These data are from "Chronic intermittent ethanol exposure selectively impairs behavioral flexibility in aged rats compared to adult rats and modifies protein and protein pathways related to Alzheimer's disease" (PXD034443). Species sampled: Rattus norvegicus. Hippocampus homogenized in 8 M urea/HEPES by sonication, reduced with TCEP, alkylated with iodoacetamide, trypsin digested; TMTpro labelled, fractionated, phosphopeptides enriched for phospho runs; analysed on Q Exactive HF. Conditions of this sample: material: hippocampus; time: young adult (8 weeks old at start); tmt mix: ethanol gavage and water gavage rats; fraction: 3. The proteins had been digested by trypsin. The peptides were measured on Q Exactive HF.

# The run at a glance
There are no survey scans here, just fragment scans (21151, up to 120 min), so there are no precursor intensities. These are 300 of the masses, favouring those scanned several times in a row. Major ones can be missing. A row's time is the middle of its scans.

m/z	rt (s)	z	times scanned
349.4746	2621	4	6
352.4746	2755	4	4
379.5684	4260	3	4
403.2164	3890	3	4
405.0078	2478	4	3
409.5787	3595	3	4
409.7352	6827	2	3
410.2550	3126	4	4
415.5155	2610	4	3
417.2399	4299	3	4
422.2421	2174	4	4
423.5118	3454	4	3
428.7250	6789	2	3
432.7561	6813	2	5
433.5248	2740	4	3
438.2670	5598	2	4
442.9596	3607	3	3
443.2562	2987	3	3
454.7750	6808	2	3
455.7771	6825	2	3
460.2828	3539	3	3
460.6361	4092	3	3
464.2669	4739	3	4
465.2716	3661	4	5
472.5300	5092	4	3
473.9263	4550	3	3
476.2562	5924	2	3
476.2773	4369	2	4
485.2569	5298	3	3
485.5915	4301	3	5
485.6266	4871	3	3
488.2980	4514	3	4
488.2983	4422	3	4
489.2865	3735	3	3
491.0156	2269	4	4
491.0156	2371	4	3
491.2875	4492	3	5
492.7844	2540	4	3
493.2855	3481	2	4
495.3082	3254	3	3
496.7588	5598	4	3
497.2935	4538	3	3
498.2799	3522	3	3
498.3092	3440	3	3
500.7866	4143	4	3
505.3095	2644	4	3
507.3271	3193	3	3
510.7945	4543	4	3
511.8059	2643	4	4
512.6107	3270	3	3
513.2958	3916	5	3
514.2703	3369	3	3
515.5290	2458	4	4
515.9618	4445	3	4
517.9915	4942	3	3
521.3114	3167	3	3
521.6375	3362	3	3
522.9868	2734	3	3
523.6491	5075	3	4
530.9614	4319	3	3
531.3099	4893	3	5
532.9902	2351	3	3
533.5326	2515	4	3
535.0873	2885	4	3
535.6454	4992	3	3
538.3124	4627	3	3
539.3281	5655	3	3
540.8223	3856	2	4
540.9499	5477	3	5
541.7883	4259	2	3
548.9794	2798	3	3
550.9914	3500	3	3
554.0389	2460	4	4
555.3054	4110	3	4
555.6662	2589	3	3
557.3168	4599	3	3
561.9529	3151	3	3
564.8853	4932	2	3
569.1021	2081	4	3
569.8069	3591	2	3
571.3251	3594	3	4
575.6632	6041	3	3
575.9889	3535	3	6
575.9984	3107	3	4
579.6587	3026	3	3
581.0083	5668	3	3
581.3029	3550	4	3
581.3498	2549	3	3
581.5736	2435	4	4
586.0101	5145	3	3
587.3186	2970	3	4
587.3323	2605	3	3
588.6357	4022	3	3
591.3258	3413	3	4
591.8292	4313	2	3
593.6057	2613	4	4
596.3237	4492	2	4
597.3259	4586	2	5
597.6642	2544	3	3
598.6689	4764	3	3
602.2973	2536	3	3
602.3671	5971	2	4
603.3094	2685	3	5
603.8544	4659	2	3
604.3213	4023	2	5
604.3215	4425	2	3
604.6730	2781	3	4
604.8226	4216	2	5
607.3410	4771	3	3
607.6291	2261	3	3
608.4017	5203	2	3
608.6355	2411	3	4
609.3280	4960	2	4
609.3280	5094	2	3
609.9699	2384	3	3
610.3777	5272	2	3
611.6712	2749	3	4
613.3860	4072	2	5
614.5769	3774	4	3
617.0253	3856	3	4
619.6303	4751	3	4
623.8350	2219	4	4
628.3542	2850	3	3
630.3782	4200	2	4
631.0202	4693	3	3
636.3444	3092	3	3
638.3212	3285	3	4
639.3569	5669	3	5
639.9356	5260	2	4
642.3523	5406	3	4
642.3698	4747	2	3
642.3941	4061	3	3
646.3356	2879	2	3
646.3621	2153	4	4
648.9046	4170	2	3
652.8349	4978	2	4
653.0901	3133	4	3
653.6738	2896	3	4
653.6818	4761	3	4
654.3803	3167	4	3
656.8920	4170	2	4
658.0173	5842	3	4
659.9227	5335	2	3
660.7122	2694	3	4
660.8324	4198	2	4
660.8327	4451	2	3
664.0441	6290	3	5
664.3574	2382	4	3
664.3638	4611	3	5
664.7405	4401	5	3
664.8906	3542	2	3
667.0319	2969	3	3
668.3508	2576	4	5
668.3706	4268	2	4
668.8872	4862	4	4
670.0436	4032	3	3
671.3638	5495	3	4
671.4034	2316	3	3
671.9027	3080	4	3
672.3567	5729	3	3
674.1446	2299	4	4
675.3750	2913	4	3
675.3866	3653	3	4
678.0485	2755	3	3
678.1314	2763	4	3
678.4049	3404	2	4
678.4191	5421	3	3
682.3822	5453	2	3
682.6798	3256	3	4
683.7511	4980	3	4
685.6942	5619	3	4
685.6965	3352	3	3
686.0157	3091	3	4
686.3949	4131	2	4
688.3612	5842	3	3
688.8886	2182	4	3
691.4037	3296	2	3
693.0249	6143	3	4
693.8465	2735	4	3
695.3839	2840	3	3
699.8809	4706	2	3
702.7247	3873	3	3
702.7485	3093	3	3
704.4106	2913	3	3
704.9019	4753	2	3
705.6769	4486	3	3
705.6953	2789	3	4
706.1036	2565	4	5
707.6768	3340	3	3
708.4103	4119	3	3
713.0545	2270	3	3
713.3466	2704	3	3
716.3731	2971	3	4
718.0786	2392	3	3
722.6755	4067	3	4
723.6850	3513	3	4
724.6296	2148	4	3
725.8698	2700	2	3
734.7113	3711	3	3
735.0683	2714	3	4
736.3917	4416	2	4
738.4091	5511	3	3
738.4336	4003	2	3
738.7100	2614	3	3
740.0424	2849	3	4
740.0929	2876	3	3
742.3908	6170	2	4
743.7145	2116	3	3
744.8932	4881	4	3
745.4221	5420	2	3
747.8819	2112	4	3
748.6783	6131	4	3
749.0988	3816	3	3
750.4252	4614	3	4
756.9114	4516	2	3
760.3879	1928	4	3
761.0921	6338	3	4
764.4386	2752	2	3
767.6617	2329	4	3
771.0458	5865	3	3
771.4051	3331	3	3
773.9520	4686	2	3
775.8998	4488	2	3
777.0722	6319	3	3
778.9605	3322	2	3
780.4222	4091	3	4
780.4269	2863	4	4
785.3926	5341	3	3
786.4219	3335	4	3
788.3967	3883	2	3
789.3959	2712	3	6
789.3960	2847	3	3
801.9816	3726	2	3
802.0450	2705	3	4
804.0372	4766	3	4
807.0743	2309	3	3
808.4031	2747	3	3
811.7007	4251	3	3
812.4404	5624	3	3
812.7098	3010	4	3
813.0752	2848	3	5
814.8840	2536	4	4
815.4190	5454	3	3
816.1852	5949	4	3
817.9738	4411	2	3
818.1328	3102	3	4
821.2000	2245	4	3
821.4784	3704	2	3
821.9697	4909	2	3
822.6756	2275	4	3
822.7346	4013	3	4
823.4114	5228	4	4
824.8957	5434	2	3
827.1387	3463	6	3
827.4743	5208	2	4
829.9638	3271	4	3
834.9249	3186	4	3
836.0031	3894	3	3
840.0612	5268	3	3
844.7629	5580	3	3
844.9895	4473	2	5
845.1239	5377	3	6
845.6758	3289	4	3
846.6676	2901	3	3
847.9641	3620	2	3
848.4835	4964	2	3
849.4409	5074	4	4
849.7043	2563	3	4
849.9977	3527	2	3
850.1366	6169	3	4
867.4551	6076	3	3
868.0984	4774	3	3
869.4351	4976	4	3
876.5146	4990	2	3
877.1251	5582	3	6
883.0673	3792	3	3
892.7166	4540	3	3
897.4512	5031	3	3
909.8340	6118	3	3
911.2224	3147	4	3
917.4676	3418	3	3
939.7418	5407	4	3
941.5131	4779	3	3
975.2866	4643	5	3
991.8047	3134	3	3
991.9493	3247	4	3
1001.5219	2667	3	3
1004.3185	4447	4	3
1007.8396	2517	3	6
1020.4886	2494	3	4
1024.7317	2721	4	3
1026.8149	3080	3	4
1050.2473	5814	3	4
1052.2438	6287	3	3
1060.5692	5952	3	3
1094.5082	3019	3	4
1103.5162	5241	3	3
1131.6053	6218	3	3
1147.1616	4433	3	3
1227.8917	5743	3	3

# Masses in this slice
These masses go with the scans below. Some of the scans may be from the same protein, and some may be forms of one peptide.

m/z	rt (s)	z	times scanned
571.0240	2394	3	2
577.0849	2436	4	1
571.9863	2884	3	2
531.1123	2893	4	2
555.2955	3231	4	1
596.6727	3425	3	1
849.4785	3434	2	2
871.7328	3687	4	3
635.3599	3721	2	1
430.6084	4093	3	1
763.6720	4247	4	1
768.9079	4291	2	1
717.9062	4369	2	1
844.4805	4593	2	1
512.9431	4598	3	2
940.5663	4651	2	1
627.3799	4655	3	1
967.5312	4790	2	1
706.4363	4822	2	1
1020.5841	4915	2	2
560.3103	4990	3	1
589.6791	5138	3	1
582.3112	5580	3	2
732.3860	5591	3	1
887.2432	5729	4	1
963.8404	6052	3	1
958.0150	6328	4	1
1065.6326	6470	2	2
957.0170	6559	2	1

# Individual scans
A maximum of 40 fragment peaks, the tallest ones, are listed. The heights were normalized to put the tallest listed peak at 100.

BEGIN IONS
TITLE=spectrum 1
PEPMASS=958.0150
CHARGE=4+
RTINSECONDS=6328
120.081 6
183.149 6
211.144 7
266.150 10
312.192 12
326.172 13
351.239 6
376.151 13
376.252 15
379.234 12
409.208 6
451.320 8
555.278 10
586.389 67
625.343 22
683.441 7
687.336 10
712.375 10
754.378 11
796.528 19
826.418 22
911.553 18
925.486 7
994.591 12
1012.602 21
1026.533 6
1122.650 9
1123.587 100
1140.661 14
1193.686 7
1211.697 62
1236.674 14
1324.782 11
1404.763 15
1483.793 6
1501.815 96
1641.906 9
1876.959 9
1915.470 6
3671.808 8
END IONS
Top hit: (+304.21)-APLPLDTQALSETPLTPYDPPALPTVNSPPGQAR - 99%
Ions assigned: 1123.59: y_11 | 1501.82: y_15 | 586.39: b_3 | 1211.70: b_9 | 625.34: y_6 | 826.42: y_8 | 1012.60: b_7 | 796.53: b_5 | 911.55: b_6 | 1404.76: y_14 | 376.25: b_1 | 1140.66: b_8 | 1236.67: y_12 | 326.17: internal PLD | 376.15: internal PYD | 994.59: b_7-H2O | 312.19: internal TPL | 379.23: internal PPAL | 1324.78: b_10 | 687.34: internal PLTPYD | 712.38: y_7 | 266.15: internal PPA | 555.28: internal PLDTQ | 1122.65: b_8-H2O | 1876.96: y_18 | 1641.91: b_13 | 925.49: y_9 | 211.14: internal PL | 1193.69: b_9-H2O | 683.44: b_4 | 1026.53: y_10 | 1483.79: y_15-H2O | 183.15: internal PL-CO

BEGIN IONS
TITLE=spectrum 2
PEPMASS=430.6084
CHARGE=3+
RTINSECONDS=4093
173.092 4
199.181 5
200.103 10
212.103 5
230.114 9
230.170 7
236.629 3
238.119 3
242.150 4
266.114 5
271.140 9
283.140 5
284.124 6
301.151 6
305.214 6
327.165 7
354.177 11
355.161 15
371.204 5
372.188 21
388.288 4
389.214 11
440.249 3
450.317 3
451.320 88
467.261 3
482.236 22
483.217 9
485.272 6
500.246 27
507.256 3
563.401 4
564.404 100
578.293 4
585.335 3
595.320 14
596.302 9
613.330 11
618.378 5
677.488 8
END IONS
Top hit: QTAAQLILK(+304.21) - 99%
Ions assigned: 564.40: y_2 | 451.32: y_1 | 500.25: b_5 | 482.24: b_5-H2O | 372.19: b_4 | 355.16: b_4-NH3 | 595.32: b_6-H2O | 354.18: b_4-H2O | 613.33: b_6 | 200.10: internal AQ | 596.30: b_6-NH3 | 483.22: b_5-NH3 | 230.11: b_2 | 271.14: internal AAQ | 677.49: y_3 | 305.21: whole tag | 284.12: b_3-NH3 | 301.15: b_3 | 283.14: b_3-H2O | 212.10: b_2-H2O | 242.15: internal QL | 173.09: internal TA | 585.34: a_6

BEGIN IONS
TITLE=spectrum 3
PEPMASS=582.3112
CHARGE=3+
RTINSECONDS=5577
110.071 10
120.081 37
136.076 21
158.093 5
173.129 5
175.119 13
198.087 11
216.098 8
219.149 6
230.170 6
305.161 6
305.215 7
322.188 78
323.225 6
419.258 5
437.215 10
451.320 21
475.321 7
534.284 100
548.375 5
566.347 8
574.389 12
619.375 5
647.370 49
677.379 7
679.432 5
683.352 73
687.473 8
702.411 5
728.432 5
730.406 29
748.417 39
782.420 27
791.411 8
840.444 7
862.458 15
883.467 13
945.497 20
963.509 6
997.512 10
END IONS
Top hit: (+304.21)-GGDLTNTVFVDFR - 99%
Ions assigned: 534.28: b_3 | 322.19: y_2 | 683.35: y_5 | 647.37: b_4 | 748.42: b_5 | 120.08: imm. F | 730.41: b_5-H2O | 782.42: y_6 | 945.50: b_7-H2O | 862.46: b_6 | 175.12: y_1 | 883.47: y_7 | 198.09: internal TN-H2O | 997.51: y_8 | 437.22: y_3 | 216.10: internal TN | 305.22: whole tag | 305.16: y_2-NH3 | 963.51: b_7 | 619.38: a_4 | 419.26: b_2 | 158.09: y_1-NH3

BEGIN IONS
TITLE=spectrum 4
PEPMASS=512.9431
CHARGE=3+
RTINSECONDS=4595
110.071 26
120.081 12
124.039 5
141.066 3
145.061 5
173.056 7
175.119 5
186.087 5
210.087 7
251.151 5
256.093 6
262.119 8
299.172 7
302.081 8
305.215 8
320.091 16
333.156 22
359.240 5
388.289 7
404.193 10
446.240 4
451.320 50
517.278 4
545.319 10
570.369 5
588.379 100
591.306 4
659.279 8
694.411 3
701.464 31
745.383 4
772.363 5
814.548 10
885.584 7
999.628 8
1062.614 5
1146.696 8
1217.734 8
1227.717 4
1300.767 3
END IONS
Top hit: (+304.21)-GNN(+0.98)SSNIWALR - 20%; (+304.21)-GN(+0.98)NSSNIWALR - 15%
Ions assigned, assuming the first: 545.32: y_4 | 305.22: whole tag | 175.12: y_1 | 359.24: y_3 | 591.31: b_3

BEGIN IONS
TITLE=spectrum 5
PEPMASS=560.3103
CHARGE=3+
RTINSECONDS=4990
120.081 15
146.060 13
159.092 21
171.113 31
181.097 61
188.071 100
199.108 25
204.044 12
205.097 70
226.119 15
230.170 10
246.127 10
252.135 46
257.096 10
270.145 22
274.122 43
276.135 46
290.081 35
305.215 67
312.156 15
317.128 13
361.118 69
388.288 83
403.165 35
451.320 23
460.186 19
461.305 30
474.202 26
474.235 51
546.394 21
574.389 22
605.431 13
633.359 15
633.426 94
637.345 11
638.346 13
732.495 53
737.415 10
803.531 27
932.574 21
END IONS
Top hit: no confident match

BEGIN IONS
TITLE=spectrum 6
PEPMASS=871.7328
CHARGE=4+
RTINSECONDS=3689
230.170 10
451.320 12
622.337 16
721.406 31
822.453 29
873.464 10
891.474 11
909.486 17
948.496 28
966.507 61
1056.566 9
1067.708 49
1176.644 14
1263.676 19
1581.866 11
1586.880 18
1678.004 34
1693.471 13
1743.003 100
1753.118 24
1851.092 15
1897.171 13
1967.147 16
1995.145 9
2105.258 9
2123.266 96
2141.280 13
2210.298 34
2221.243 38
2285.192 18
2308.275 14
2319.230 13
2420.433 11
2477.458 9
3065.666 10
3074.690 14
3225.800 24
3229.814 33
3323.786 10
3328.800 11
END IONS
Top hit: (+304.21)-TESVTSGPLSPEGSPSK(+304.21)S(+79.97)PSK(+304.21)K(+304.21) - 85%; (+304.21)-TESVTSGPLSPEGSPS(+79.97)K(+304.21)SPSK(+304.21)K(+304.21) - 10%
Ions assigned, assuming the first: 2123.27: y_12-H3PO4 | 966.51: b_7 | 1067.71: y_4 | 2221.24: y_12 | 2210.30: y_13-H3PO4 | 721.41: b_4 | 822.45: b_5 | 948.50: b_7-H2O | 1753.12: y_8-H3PO4 | 1263.68: b_10 | 909.49: b_6 | 622.34: b_3 | 1851.09: y_8 | 2308.28: y_13 | 1176.64: b_9 | 2319.23: b_18-H3PO4 | 1897.17: y_10-H3PO4 | 451.32: y_1 | 2420.43: y_15-H3PO4 | 891.47: b_6-H2O | 2477.46: y_16-H3PO4 | 1995.15: y_10

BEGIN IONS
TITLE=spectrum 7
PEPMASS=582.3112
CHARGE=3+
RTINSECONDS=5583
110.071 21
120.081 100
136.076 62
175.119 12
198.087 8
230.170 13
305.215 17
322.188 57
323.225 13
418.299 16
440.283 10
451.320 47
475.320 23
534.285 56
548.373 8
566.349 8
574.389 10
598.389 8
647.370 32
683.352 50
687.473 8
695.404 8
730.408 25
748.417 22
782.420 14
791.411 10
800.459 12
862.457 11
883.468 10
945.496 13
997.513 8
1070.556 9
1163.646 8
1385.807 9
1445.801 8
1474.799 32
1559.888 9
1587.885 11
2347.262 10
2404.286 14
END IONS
The same precursor as scan 3 and at about the same time. The peaks in common include scan 3's b_5, b_6, y_1, y_2, y_5, y_6, y_7 and y_8.
Top hit: (+304.21)-GGDLTNTVFVDFR - 99%
Ions assigned: 120.08: imm. F | 322.19: y_2 | 534.29: b_3 | 683.35: y_5 | 647.37: b_4 | 730.41: b_5-H2O | 748.42: b_5 | 305.22: whole tag | 782.42: y_6 | 945.50: b_7-H2O | 175.12: y_1 | 862.46: b_6 | 883.47: y_7 | 997.51: y_8

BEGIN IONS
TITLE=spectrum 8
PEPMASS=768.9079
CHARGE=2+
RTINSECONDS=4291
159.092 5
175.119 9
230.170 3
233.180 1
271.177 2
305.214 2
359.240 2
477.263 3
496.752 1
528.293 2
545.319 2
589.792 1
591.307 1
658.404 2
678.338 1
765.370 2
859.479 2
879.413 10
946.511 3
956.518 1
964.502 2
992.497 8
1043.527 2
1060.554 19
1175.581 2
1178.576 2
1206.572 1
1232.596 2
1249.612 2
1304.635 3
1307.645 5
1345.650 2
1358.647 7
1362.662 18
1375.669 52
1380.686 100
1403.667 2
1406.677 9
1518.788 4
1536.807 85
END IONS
Top hit: (+304.21)-GN(+0.98)NSSNIWALR - 99%
Ions assigned: 1536.81: precursor | 1060.55: y_9 | 879.41: b_6 | 175.12: y_1 | 992.50: b_7 | 159.09: imm. W | 477.26: b_2 | 946.51: y_8 | 1232.60: b_9-NH3 | 545.32: y_4 | 271.18: y_2-NH3 | 1249.61: b_9 | 1178.58: b_8 | 658.40: y_5 | 765.37: b_5 | 1175.58: y_10 | 359.24: y_3 | 528.29: y_4-NH3 | 964.50: a_7 | 859.48: y_7 | 305.21: whole tag | 1043.53: y_9-NH3 | 591.31: b_3 | 678.34: b_4

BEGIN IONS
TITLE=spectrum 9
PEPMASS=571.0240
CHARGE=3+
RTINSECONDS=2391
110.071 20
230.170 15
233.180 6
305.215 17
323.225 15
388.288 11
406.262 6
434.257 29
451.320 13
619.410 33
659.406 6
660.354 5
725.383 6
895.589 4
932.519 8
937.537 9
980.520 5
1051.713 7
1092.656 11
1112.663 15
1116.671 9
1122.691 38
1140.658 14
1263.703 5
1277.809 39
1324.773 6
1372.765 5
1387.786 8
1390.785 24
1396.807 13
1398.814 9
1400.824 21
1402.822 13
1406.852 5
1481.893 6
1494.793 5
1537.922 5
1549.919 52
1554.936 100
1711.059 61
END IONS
Top hit: (+304.21)-EPEK(+304.21)PAK(+304.21) - 98%
Ions assigned: 1711.06: precursor | 1277.81: y_6 | 619.41: y_3 | 434.26: b_1 | 305.22: whole tag | 451.32: y_1 | 1092.66: b_4 | 1051.71: y_4 | 406.26: a_1 | 659.41: internal PEK(+304.21) | 660.35: b_3

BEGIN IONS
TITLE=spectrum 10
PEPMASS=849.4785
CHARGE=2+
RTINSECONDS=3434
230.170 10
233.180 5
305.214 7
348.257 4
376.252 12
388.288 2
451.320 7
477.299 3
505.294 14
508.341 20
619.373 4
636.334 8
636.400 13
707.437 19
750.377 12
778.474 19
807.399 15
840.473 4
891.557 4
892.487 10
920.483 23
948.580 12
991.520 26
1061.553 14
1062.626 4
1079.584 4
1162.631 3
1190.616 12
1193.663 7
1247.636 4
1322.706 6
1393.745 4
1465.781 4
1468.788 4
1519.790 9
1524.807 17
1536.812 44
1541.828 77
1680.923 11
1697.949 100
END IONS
Top hit: (+304.21)-AEMNGLAAQGK(+304.21) - 99%
Ions assigned: 1697.95: precursor | 991.52: b_7 | 920.48: b_6 | 508.34: y_2 | 778.47: y_5 | 707.44: y_4 | 807.40: b_5 | 505.29: b_2 | 636.40: y_3 | 376.25: b_1 | 1190.62: b_9 | 948.58: y_7 | 750.38: b_4 | 892.49: a_6 | 636.33: b_3 | 305.21: whole tag | 1193.66: y_9 | 451.32: y_1 | 1322.71: y_10 | 348.26: a_1 | 619.37: y_3-NH3 | 840.47: precursor-H2O(2+) | 1247.64: b_10 | 1062.63: y_8 | 891.56: y_6 | 477.30: a_2

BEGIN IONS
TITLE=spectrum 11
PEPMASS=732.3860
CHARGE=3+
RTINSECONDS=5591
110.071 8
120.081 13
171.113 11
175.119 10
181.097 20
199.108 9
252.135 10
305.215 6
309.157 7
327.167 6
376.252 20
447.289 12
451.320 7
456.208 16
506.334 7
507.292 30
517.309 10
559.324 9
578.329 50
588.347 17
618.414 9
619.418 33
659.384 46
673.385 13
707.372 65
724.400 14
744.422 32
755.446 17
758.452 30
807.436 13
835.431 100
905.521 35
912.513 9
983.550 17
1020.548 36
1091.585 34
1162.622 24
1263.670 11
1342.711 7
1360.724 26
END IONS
Top hit: (+304.21)-AMAEQPTAADFVAATLQR - 99%
Ions assigned: 835.43: b_5 | 707.37: b_4 | 578.33: b_3 | 659.38: y_6 | 1020.55: y_9 | 905.52: y_8 | 1091.59: y_10 | 758.45: y_7 | 507.29: b_2 | 1360.72: y_13 | 1162.62: y_11 | 181.10: internal PT-H2O | 376.25: b_1 | 588.35: y_5 | 456.21: internal EQPT | 807.44: a_5 | 120.08: imm. F | 1263.67: y_12 | 171.11: internal VA | 175.12: y_1 | 517.31: y_4 | 199.11: internal PT | 1342.71: y_13-H2O | 309.16: internal QPT-H2O | 305.22: whole tag | 327.17: internal QPT

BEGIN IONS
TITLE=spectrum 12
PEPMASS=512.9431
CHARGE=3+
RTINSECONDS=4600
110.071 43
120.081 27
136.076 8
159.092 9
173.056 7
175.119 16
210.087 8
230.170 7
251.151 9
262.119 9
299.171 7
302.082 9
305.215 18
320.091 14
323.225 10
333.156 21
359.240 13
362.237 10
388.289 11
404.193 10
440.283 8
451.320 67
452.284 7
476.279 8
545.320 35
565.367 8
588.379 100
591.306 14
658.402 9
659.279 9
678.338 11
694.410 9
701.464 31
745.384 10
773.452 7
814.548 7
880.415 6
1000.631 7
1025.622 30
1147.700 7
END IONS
Same neutral mass as scan 8, at another charge, but 5 min later. A modification may sit on another residue here, which would move the fragments between the two sites. Recurring here: that scan's b_3, b_4, y_1, y_3, y_4 and y_5.
Top hit: (+304.21)-GNN(+0.98)SSNIWALR - 95%
Ions assigned: 545.32: y_4 | 305.22: whole tag | 175.12: y_1 | 591.31: b_3 | 359.24: y_3 | 678.34: b_4 | 362.24: b_1 | 159.09: imm. W | 658.40: y_5 | 476.28: b_2

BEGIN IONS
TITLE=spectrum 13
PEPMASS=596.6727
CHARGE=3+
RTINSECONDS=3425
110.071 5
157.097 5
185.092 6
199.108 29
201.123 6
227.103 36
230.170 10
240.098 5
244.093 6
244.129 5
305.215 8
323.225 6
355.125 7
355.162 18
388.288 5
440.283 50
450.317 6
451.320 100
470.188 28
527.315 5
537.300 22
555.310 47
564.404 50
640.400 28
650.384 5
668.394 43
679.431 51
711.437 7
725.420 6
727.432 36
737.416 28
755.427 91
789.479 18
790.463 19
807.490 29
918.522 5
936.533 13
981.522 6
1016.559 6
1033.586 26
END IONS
Top hit: (+304.21)-YSLSPEQDIK(+304.21) - 99%
Ions assigned: 451.32: y_1 | 755.43: b_4 | 679.43: y_3 | 564.40: y_2 | 440.28: a_1 | 555.31: b_2 | 668.39: b_3 | 727.43: a_4 | 227.10: internal PE | 807.49: y_4 | 199.11: internal PE-CO | 737.42: b_4-H2O | 470.19: internal PEQD | 640.40: a_3 | 1033.59: y_6 | 537.30: b_2-H2O | 790.46: y_4-NH3 | 789.48: y_4-H2O | 355.16: internal PEQ | 936.53: y_5 | 305.22: whole tag | 185.09: internal SP | 981.52: b_6 | 244.09: internal QD | 1016.56: y_6-NH3 | 201.12: internal SL | 157.10: internal SP-CO | 918.52: y_5-H2O | 650.38: b_3-H2O | 527.32: a_2

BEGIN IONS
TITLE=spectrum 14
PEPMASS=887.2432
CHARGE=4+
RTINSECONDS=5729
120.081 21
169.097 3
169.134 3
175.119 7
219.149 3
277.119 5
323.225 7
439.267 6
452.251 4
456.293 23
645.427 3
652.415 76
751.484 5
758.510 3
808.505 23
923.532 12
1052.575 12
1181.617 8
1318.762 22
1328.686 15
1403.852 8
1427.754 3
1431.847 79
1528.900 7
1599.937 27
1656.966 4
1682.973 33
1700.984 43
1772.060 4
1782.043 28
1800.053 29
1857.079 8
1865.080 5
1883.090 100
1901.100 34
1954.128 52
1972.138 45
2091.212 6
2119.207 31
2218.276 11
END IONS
Top hit: (+304.21)-HK(+304.21)SEVEIPATVTAFVFEEDGVPVPALR - 99%
Ions assigned: 1883.09: b_12-H2O | 1431.85: b_7 | 652.42: y_6 | 1954.13: b_13-H2O | 1972.14: b_13 | 1700.98: b_10 | 1901.10: b_12 | 1682.97: b_10-H2O | 2119.21: b_14 | 1800.05: b_11 | 1782.04: b_11-H2O | 1599.94: b_9 | 456.29: y_4 | 808.51: y_8 | 1318.76: b_6 | 120.08: imm. F | 1328.69: y_12 | 1052.58: y_10 | 923.53: y_9 | 2218.28: b_15 | 1181.62: y_11 | 1403.85: a_7 | 175.12: y_1 | 1528.90: b_8 | 2091.21: a_14 | 439.27: y_4-NH3 | 277.12: internal FE | 751.48: y_7 | 1772.06: a_11 | 1427.75: y_13 | 169.10: internal PA

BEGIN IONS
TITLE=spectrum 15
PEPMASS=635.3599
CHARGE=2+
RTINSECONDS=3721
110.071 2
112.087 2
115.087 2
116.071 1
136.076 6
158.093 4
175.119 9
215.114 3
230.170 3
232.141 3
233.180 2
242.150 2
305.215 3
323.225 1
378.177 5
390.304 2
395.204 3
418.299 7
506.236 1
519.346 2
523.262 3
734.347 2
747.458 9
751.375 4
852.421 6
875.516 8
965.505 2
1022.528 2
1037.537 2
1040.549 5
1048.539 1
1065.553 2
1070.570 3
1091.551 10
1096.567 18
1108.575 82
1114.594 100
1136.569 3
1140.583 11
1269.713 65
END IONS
Top hit: (+304.21)-LTDIQYGR - 99%
Ions assigned: 1269.71: precursor | 175.12: y_1 | 747.46: b_4 | 875.52: b_5 | 418.30: b_1 | 852.42: y_7 | 136.08: imm. Y | 378.18: y_3-NH3 | 751.38: y_6 | 158.09: y_1-NH3 | 305.22: whole tag | 215.11: y_2-NH3 | 395.20: y_3 | 232.14: y_2 | 523.26: y_4 | 112.09: imm. R-NH3 | 390.30: a_1 | 734.35: y_6-NH3 | 519.35: b_2 | 506.24: y_4-NH3

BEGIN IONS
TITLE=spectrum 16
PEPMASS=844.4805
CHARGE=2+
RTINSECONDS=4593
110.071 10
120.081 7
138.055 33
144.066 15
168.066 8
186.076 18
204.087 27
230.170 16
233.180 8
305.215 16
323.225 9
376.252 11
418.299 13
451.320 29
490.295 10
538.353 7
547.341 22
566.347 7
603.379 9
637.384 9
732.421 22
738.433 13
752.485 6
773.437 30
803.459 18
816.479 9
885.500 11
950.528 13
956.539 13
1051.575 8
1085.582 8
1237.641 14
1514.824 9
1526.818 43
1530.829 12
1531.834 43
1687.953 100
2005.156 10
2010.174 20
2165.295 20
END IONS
Top hit: (+304.21)-ANLEAFTADK(+304.21) - 99%
Ions assigned: 1687.95: precursor | 451.32: y_1 | 732.42: b_4 | 803.46: b_5 | 305.22: whole tag | 1237.64: b_9 | 956.54: y_6 | 950.53: b_6 | 738.43: y_4 | 885.50: y_5 | 376.25: b_1 | 490.30: b_2 | 637.38: y_3 | 603.38: b_3 | 1051.58: b_7 | 1085.58: y_7 | 566.35: y_2 | 120.08: imm. F

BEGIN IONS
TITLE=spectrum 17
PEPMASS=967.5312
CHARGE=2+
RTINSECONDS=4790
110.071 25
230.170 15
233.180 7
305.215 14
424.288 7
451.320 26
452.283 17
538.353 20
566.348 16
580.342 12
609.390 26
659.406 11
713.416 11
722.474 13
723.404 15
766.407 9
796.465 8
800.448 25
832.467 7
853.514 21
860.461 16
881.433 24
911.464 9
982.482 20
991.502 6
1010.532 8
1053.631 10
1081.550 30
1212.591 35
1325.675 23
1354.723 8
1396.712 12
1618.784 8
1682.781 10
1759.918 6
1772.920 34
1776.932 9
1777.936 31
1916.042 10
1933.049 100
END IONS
Top hit: (+304.21)-FQGEDTVMIASK(+304.21) - 99%
Ions assigned: 1212.59: b_8 | 1081.55: b_7 | 451.32: y_1 | 609.39: y_3 | 881.43: b_5 | 1325.68: b_9 | 853.51: y_5 | 538.35: y_2 | 982.48: b_6 | 452.28: b_1 | 305.22: whole tag | 722.47: y_4 | 580.34: b_2 | 1396.71: b_10 | 1053.63: y_7 | 766.41: b_4 | 1354.72: y_10 | 424.29: a_1

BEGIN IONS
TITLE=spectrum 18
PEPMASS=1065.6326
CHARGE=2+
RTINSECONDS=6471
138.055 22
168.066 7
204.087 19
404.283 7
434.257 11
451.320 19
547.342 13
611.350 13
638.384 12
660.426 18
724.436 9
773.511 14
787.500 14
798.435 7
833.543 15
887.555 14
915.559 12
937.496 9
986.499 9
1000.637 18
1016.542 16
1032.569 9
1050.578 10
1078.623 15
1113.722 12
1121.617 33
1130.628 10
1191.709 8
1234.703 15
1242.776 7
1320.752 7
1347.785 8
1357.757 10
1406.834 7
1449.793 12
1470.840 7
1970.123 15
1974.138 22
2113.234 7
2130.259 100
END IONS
Top hit: no reliable match

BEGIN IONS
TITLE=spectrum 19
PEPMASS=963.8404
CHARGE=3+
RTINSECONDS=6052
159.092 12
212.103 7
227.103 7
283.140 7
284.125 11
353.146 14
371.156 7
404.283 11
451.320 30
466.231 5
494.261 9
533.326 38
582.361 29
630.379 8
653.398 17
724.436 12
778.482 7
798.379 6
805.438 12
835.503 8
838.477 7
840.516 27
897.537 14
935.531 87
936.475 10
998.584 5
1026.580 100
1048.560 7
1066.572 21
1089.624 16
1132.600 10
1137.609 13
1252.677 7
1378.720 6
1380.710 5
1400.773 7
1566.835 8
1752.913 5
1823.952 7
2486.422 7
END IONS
Top hit: (+304.21)-VEPPLGEPEGSLGWAMPNAAMK(+304.21) - 99%
Ions assigned: 1026.58: b_7 | 935.53: y_6 | 533.33: b_2 | 451.32: y_1 | 582.36: y_2 | 840.52: b_5 | 1066.57: y_7 | 653.40: y_3 | 897.54: b_6 | 1137.61: y_8 | 159.09: imm. W | 724.44: y_4 | 284.13: internal GEP | 404.28: b_1 | 494.26: internal PPLGE | 1566.84: b_13 | 630.38: b_3 | 1823.95: b_15 | 283.14: internal PNA | 1252.68: b_9 | 227.10: internal EP | 371.16: internal PEGS | 212.10: internal PN | 838.48: y_5 | 1378.72: b_11-H2O | 998.58: a_7 | 1752.91: b_14 | 1380.71: y_10
Likely interfering peptide: (+304.21)-TNLDGMITVQLPDVPANENIK(+304.21) [z=3] - 805.44: b_5 | 936.48: b_6 | 1089.62: y_7 | 1400.77: y_10

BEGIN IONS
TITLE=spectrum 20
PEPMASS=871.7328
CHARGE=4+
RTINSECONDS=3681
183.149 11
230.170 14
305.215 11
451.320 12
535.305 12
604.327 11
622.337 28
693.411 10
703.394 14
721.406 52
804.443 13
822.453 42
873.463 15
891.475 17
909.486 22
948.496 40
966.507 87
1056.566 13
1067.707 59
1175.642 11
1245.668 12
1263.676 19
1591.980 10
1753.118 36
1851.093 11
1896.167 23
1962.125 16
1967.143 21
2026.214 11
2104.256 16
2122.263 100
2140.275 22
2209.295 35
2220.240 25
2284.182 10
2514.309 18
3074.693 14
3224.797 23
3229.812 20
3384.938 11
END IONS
Same precursor as scan 6 and at about the same time. Recurring here: scan 6's b_4, b_5, b_6, b_7, b_10, y_1, y_4 and y_8.
Top hit: (+304.21)-TESVTSGPLSPEGSPSK(+304.21)S(+79.97)PSK(+304.21)K(+304.21) - 85%; (+304.21)-TESVTSGPLSPEGSPS(+79.97)K(+304.21)SPSK(+304.21)K(+304.21) - 10%
Ions assigned, assuming the first: 966.51: b_7 | 1067.71: y_4 | 721.41: b_4 | 822.45: b_5 | 948.50: b_7-H2O | 1753.12: y_8-H3PO4 | 622.34: b_3 | 909.49: b_6 | 1263.68: b_10 | 891.48: b_6-H2O | 703.39: b_4-H2O | 804.44: b_5-H2O | 451.32: y_1 | 535.31: b_2 | 1245.67: b_10-H2O | 1851.09: y_8 | 305.22: whole tag | 2026.21: y_11-H3PO4 | 604.33: b_3-H2O | 693.41: a_4

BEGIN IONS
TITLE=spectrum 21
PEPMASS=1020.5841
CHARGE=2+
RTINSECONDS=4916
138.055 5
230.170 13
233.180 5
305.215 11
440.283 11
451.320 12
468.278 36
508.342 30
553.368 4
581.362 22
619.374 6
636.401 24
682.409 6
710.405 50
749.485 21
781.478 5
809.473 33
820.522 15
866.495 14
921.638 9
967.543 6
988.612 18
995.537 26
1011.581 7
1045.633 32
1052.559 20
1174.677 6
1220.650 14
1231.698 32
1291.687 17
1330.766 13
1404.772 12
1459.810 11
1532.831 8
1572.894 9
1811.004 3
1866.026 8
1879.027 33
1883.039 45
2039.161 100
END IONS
Top hit: (+304.21)-YIEVGEGPAALQGK(+304.21) - 99%
Ions assigned: 710.41: b_3 | 468.28: b_1 | 809.47: b_4 | 1045.63: y_8 | 1231.70: y_10 | 508.34: y_2 | 995.54: b_6 | 636.40: y_3 | 581.36: b_2 | 749.49: y_4 | 1052.56: b_7 | 988.61: y_7 | 1291.69: b_10 | 820.52: y_5 | 1220.65: b_9 | 866.50: b_5 | 1330.77: y_11 | 1404.77: b_11 | 451.32: y_1 | 305.22: whole tag | 1459.81: y_12 | 440.28: a_1 | 1572.89: y_13 | 1532.83: b_12 | 1011.58: precursor-H2O(2+) | 682.41: a_3 | 619.37: y_3-NH3 | 1174.68: y_9 | 967.54: a_6 | 781.48: a_4 | 553.37: a_2

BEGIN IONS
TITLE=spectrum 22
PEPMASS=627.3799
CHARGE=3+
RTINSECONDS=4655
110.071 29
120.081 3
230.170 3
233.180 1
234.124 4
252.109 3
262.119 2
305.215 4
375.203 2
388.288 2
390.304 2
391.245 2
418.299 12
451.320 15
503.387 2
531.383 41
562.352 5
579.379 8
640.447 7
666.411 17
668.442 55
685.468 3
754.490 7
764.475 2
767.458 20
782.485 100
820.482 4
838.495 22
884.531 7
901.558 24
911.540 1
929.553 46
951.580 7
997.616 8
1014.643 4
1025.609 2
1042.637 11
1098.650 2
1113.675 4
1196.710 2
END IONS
Top hit: (+304.21)-LLHNFLATSQK(+304.21) - 99%
Ions assigned: 782.49: b_4 | 668.44: b_3 | 929.55: b_5 | 531.38: b_2 | 110.07: imm. H | 901.56: a_5 | 838.50: y_5 | 767.46: y_4 | 666.41: y_3 | 451.32: y_1 | 418.30: b_1 | 1042.64: b_6 | 579.38: y_2 | 640.45: a_3 | 754.49: a_4 | 951.58: y_6 | 562.35: y_2-NH3 | 1014.64: a_6 | 1113.68: b_7 | 305.22: whole tag | 234.12: internal NF-CO | 820.48: y_5-H2O | 120.08: imm. F | 252.11: internal HN | 390.30: a_1 | 262.12: internal NF | 1196.71: b_8-H2O | 1098.65: y_7 | 375.20: internal NFL | 764.48: b_4-H2O | 1025.61: b_6-NH3 | 503.39: a_2 | 911.54: b_5-H2O

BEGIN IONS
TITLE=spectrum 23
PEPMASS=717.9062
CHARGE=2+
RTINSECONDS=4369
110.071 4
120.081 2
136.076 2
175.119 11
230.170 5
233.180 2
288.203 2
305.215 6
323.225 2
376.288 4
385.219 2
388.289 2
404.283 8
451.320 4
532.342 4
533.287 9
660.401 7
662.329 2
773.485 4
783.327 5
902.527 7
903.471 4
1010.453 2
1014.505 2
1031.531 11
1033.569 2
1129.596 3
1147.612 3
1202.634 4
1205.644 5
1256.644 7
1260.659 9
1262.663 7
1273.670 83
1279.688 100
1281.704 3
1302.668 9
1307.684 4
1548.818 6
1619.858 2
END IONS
Top hit: (+304.21)-VQQLEMNLR - 99%
Ions assigned: 1031.53: y_8 | 175.12: y_1 | 533.29: y_4 | 404.28: b_1 | 660.40: b_3 | 902.53: b_5 | 305.22: whole tag | 532.34: b_2 | 376.29: a_1 | 903.47: y_7 | 773.49: b_4 | 1129.60: b_7-H2O | 1147.61: b_7 | 662.33: y_5 | 1014.51: y_8-NH3 | 385.22: y_3-NH3 | 288.20: y_2 | 1033.57: b_6

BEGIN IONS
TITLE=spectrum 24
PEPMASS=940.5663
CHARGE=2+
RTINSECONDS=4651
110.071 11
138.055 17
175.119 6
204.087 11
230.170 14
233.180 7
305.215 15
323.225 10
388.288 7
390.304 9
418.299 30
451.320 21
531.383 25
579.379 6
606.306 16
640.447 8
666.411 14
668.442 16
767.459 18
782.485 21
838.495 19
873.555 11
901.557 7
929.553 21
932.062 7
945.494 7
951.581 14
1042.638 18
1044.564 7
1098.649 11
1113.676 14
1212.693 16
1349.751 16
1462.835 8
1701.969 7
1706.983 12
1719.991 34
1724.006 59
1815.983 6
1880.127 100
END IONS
Same neutral mass as scan 22, in a different charge state and at about the same time. The peaks in common include scan 22's b_7, y_1, y_2, y_3, y_4, y_5, y_6 and y_7.
Top hit: (+304.21)-LLHNFLATSQK(+304.21) - 99%
Ions assigned: 1880.13: precursor | 418.30: b_1 | 531.38: b_2 | 451.32: y_1 | 929.55: b_5 | 782.49: b_4 | 838.50: y_5 | 767.46: y_4 | 1042.64: b_6 | 1349.75: y_9 | 1212.69: y_8 | 668.44: b_3 | 305.22: whole tag | 1113.68: b_7 | 666.41: y_3 | 951.58: y_6 | 110.07: imm. H | 1098.65: y_7 | 390.30: a_1 | 1462.84: y_10 | 640.45: a_3 | 932.06: precursor-NH3(2+) | 901.56: a_5 | 579.38: y_2

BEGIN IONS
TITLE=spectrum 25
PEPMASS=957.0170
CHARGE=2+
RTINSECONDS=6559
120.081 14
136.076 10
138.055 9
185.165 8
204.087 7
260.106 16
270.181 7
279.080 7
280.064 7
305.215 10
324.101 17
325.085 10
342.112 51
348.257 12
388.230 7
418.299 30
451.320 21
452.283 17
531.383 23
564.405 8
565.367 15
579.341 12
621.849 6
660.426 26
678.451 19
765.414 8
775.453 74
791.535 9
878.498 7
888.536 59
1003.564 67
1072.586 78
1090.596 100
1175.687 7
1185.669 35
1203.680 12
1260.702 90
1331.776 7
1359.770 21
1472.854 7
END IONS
Top hit: (+304.21)-ILEDLDSLGVLVC(+57.02)Y - 99%
Ions assigned: 1090.60: b_7 | 1260.70: b_9 | 1072.59: b_7-H2O | 775.45: b_4 | 1003.56: b_6 | 888.54: b_5 | 342.11: y_2 | 1185.67: b_8-H2O | 418.30: b_1 | 660.43: b_3 | 531.38: b_2 | 1359.77: b_10 | 324.10: y_2-H2O | 260.11: internal VC(+57.02) | 1203.68: b_8 | 136.08: imm. Y | 305.22: whole tag | 270.18: internal LGV | 1472.85: b_11 | 1175.69: a_8 | 1331.78: a_10

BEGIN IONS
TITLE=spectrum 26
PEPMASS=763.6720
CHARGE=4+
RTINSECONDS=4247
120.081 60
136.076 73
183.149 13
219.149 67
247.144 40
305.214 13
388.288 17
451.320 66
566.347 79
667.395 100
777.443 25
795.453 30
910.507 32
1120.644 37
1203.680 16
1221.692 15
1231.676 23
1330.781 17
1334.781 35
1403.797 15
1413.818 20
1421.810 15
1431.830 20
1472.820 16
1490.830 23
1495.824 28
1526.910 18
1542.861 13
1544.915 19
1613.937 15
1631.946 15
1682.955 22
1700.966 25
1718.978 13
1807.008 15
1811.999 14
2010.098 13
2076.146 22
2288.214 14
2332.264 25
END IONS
Top hit: VFEPLPHENK(+304.21)PLTLSSYQTDK(+304.21) - 90%
Ions assigned: 667.40: y_3 | 566.35: y_2 | 136.08: imm. Y | 219.15: a_2 | 451.32: y_1 | 120.08: imm. F | 247.14: b_2 | 910.51: internal PHENK(+304.21) | 795.45: y_4 | 1495.82: b_10 | 777.44: y_4-H2O | 2076.15: b_16-H2O | 1807.01: b_13 | 305.21: whole tag

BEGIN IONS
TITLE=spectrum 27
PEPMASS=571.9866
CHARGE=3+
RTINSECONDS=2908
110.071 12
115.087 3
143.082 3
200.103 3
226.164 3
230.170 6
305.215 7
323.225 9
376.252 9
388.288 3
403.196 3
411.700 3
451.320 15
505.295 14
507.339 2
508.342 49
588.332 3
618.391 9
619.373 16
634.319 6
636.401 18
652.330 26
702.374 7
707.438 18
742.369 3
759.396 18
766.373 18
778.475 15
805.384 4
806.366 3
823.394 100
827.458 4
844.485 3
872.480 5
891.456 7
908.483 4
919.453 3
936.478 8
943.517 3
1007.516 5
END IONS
Relative to scan 10, the neutral mass is about 16.00 Da heavier. The peaks in common include scan 10's b_1, b_2, y_1, y_2, y_3, y_4 and y_5. Shifted by that mass: that scan's b_3 to 652.33, b_4 to 766.37, b_5 to 823.39, b_6 to 936.48, b_7 to 1007.52.
Top hit: (+304.21)-AEM(+15.99)NGLAAQGK(+304.21) - 99%
Ions assigned: 823.39: b_5 | 508.34: y_2 | 652.33: b_3 | 766.37: b_4 | 636.40: y_3 | 707.44: y_4 | 759.40: b_5-CH4SO | 619.37: y_3-NH3 | 778.48: y_5 | 451.32: y_1 | 505.30: b_2 | 618.39: y_3-H2O | 376.25: b_1 | 936.48: b_6 | 305.22: whole tag | 702.37: b_4-CH4SO | 634.32: b_3-H2O | 1007.52: b_7 | 872.48: b_6-CH4SO | 908.48: a_6 | 805.38: b_5-H2O | 115.09: internal AA-CO | 806.37: b_5-NH3 | 143.08: internal AA | 943.52: b_7-CH4SO | 200.10: internal AQ | 919.45: b_6-NH3 | 588.33: b_3-CH4SO | 226.16: y_1(2+)

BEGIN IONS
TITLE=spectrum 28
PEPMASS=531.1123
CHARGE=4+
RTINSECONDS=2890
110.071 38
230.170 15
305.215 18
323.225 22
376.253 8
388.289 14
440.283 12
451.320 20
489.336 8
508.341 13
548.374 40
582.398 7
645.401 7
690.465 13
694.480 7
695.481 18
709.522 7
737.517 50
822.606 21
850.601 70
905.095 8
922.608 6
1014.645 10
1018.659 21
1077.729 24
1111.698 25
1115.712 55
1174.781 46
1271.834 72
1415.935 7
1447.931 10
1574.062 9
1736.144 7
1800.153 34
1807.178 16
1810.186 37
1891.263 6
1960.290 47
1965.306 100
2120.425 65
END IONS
Top hit: (+304.21)-K(+304.21)IPPPK(+304.21)PK(+304.21) - 99%
Ions assigned: 1271.83: y_6 | 850.60: b_2 | 737.52: b_1 | 1174.78: y_5 | 548.37: y_2 | 1077.73: y_4 | 822.61: a_2 | 451.32: y_1 | 305.22: whole tag | 1574.06: b_6 | 709.52: a_1

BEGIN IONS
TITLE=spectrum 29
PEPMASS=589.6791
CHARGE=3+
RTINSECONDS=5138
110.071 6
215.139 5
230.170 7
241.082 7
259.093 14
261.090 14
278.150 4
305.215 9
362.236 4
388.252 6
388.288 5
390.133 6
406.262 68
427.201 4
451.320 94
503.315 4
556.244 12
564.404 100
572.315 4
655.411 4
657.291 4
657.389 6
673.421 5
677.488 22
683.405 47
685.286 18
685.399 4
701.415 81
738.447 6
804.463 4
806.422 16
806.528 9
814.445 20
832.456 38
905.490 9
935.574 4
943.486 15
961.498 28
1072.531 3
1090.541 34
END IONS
Top hit: (+304.21)-TPPTMEEILK(+304.21) - 99%
Ions assigned: 564.40: y_2 | 451.32: y_1 | 701.42: b_4 | 406.26: b_1 | 683.41: b_4-H2O | 832.46: b_5 | 1090.54: b_7 | 961.50: b_6 | 677.49: y_3 | 814.45: b_5-H2O | 685.29: internal PPTMEE | 943.49: b_6-H2O | 261.09: internal ME | 259.09: internal EE | 556.24: internal PPTME | 305.22: whole tag | 806.53: y_4 | 241.08: internal EE-H2O | 390.13: internal MEE | 673.42: a_4 | 503.32: b_2 | 935.57: y_5 | 427.20: internal PPTM | 804.46: a_5 | 1072.53: b_7-H2O

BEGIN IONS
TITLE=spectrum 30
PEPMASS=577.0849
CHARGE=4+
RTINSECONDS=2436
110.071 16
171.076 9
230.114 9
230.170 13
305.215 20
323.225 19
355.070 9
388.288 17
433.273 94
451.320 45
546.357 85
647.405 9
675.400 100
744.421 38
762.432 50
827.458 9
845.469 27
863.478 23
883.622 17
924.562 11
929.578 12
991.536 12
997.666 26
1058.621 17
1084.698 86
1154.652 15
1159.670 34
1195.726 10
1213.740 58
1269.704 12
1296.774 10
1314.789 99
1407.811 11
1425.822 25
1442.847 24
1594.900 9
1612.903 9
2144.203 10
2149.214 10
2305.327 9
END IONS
Top hit: (+304.21)-QLESTQTESNK(+304.21)K(+304.21) - 99%
Ions assigned: 675.40: b_3 | 1314.79: y_6 | 433.27: b_1 | 1084.70: y_4 | 546.36: b_2 | 1213.74: y_5 | 762.43: b_4 | 451.32: y_1 | 744.42: b_4-H2O | 845.47: b_5-H2O | 997.67: y_3 | 1425.82: y_7-NH3 | 1442.85: y_7 | 863.48: b_5 | 305.22: whole tag | 883.62: y_2 | 991.54: b_6 | 1195.73: y_5-H2O | 1296.77: y_6-H2O | 230.11: internal TQ | 2305.33: precursor | 1612.90: y_9-H2O | 647.41: a_3

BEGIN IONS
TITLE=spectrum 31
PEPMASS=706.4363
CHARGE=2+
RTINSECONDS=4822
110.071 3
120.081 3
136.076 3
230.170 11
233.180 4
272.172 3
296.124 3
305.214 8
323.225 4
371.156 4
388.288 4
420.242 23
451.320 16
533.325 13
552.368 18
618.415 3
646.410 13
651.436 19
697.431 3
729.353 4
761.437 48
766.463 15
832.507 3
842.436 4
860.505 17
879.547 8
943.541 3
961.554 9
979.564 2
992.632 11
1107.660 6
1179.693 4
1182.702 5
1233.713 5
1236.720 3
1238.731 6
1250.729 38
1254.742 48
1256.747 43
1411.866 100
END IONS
Top hit: (+304.21)-DLLDVTK(+304.21) - 99%
Ions assigned: 1411.87: precursor | 761.44: b_4 | 420.24: b_1 | 651.44: y_3 | 552.37: y_2 | 860.51: b_5 | 451.32: y_1 | 766.46: y_4 | 646.41: b_3 | 533.33: b_2 | 992.63: y_6 | 961.55: b_6 | 305.21: whole tag | 879.55: y_5 | 832.51: a_5 | 697.43: precursor-H2O(2+) | 943.54: b_6-H2O | 618.42: a_3

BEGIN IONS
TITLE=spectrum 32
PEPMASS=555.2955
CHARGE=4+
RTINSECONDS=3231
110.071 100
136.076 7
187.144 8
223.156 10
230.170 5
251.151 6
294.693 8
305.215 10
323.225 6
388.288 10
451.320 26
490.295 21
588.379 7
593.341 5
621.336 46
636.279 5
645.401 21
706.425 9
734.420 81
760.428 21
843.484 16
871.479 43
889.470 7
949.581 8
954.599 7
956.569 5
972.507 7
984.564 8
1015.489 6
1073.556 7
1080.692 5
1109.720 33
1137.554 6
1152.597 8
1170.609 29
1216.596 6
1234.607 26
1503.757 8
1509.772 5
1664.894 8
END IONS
Top hit: (+304.21)-GQMLHIPTM(+15.99)EN(+0.98)GHK(+304.21) - 95%
Ions assigned: 110.07: imm. H | 734.42: b_4 | 621.34: b_3 | 871.48: b_5 | 1170.61: y_8-CH4SO | 1234.61: y_8 | 451.32: y_1 | 490.30: b_2 | 645.40: y_3 | 760.43: y_4 | 843.48: a_5 | 305.22: whole tag | 223.16: internal LH-CO | 706.43: a_4 | 294.69: y_2(2+) | 984.56: b_6 | 588.38: y_2 | 972.51: y_6-CH4SO | 1073.56: y_7-CH4SO | 889.47: y_5 | 251.15: internal LH | 1137.55: y_7 | 1216.60: y_8-H2O | 593.34: a_3 | 956.57: a_6 | 1509.77: b_11-CH4SO

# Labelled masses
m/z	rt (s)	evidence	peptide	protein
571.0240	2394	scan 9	(+304.21)-EPEK(+304.21)PAK(+304.21)	Smap1
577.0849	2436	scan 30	(+304.21)-QLESTQTESNK(+304.21)K(+304.21)	Kif5b
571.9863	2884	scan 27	(+304.21)-AEM(+15.99)NGLAAQGK(+304.21)	Aldoc
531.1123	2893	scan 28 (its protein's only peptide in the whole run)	(+304.21)-K(+304.21)IPPPK(+304.21)PK(+304.21)	Nyap2 (rests on one peptide)
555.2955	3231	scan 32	(+304.21)-GQMLHIPTM(+15.99)EN(+0.98)GHK(+304.21)	Bcat1
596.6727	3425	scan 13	(+304.21)-YSLSPEQDIK(+304.21)	Acot9
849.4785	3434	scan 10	(+304.21)-AEMNGLAAQGK(+304.21)	Aldoc
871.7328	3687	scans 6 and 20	(+304.21)-TESVTSGPLSPEGSPSK(+304.21)S(+79.97)PSK(+304.21)K(+304.21) (site uncertain)	Add2
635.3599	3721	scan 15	(+304.21)-LTDIQYGR	Bcat1
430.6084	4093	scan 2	QTAAQLILK(+304.21)	Macroh2a1
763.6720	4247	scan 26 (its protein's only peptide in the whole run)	VFEPLPHENK(+304.21)PLTLSSYQTDK(+304.21)	Cstb (rests on one peptide)
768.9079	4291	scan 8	(+304.21)-GN(+0.98)NSSNIWALR	Add2
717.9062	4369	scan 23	(+304.21)-VQQLEMNLR	RragB (or a close relative)
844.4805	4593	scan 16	(+304.21)-ANLEAFTADK(+304.21)	Kif5b
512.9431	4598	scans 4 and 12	(+304.21)-GNN(+0.98)SSNIWALR	Add2
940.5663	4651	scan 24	(+304.21)-LLHNFLATSQK(+304.21)	Acot9
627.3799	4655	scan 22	(+304.21)-LLHNFLATSQK(+304.21)	Acot9
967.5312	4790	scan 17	(+304.21)-FQGEDTVMIASK(+304.21)	Kif5b
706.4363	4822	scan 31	(+304.21)-DLLDVTK(+304.21)	a variant or close relative of Kif5b
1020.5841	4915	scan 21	(+304.21)-YIEVGEGPAALQGK(+304.21)	Arhgap32
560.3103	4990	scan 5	unknown	-
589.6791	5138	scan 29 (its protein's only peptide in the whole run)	(+304.21)-TPPTMEEILK(+304.21)	Ndufaf2 (rests on one peptide)
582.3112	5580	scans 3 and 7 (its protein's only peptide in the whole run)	(+304.21)-GGDLTNTVFVDFR	Slc8a1 (rests on one peptide)
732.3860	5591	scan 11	(+304.21)-AMAEQPTAADFVAATLQR	Arhgap32
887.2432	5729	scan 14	(+304.21)-HK(+304.21)SEVEIPATVTAFVFEEDGVPVPALR	Add2
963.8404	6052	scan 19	(+304.21)-VEPPLGEPEGSLGWAMPNAAMK(+304.21)	RragB
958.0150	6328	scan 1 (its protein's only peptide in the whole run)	(+304.21)-APLPLDTQALSETPLTPYDPPALPTVNSPPGQAR	Arhgef25 (rests on one peptide)
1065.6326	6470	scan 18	unknown	-
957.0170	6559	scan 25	(+304.21)-ILEDLDSLGVLVC(+57.02)Y	Acot9

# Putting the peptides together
- Scans 6, 8, 12, 14 and 20: 3 peptides of Beta-adducin (Add2, Q05764). These scans cover residues 78-88, 394-420 and 683-704 of its 725 residues. Scan 4 may belong here too.
- Scans 11 and 21: 2 peptides of Rho GTPase activating protein 32 (Arhgap32, A0ABK0LN08). These scans cover residues 646-659 and 1307-1324 of its 2112 residues.
- Scans 13, 22, 24 and 25: 3 peptides of Acyl-CoA thioesterase 9 (Acot9, F7ETS0). These scans cover residues 65-75, 115-128 and 156-165 of its 445 residues.
- Scans 15 and 32: 2 peptides of Branched-chain-amino-acid aminotransferase, cytosolic (Bcat1, P54690). These scans cover residues 372-385 and 394-401 of its 411 residues.
- Scans 16, 17, 30 and 31: 4 peptides of Kinesin-1 heavy chain (Kif5b, Q2PQA9) or of its close relatives.
- Scans 19 and 23: 2 peptides of Ras-related GTP-binding protein B (RragB, Q63487). These scans cover residues 19-40 and 245-253 of its 374 residues. 1 of the peptides could also come from a close relative.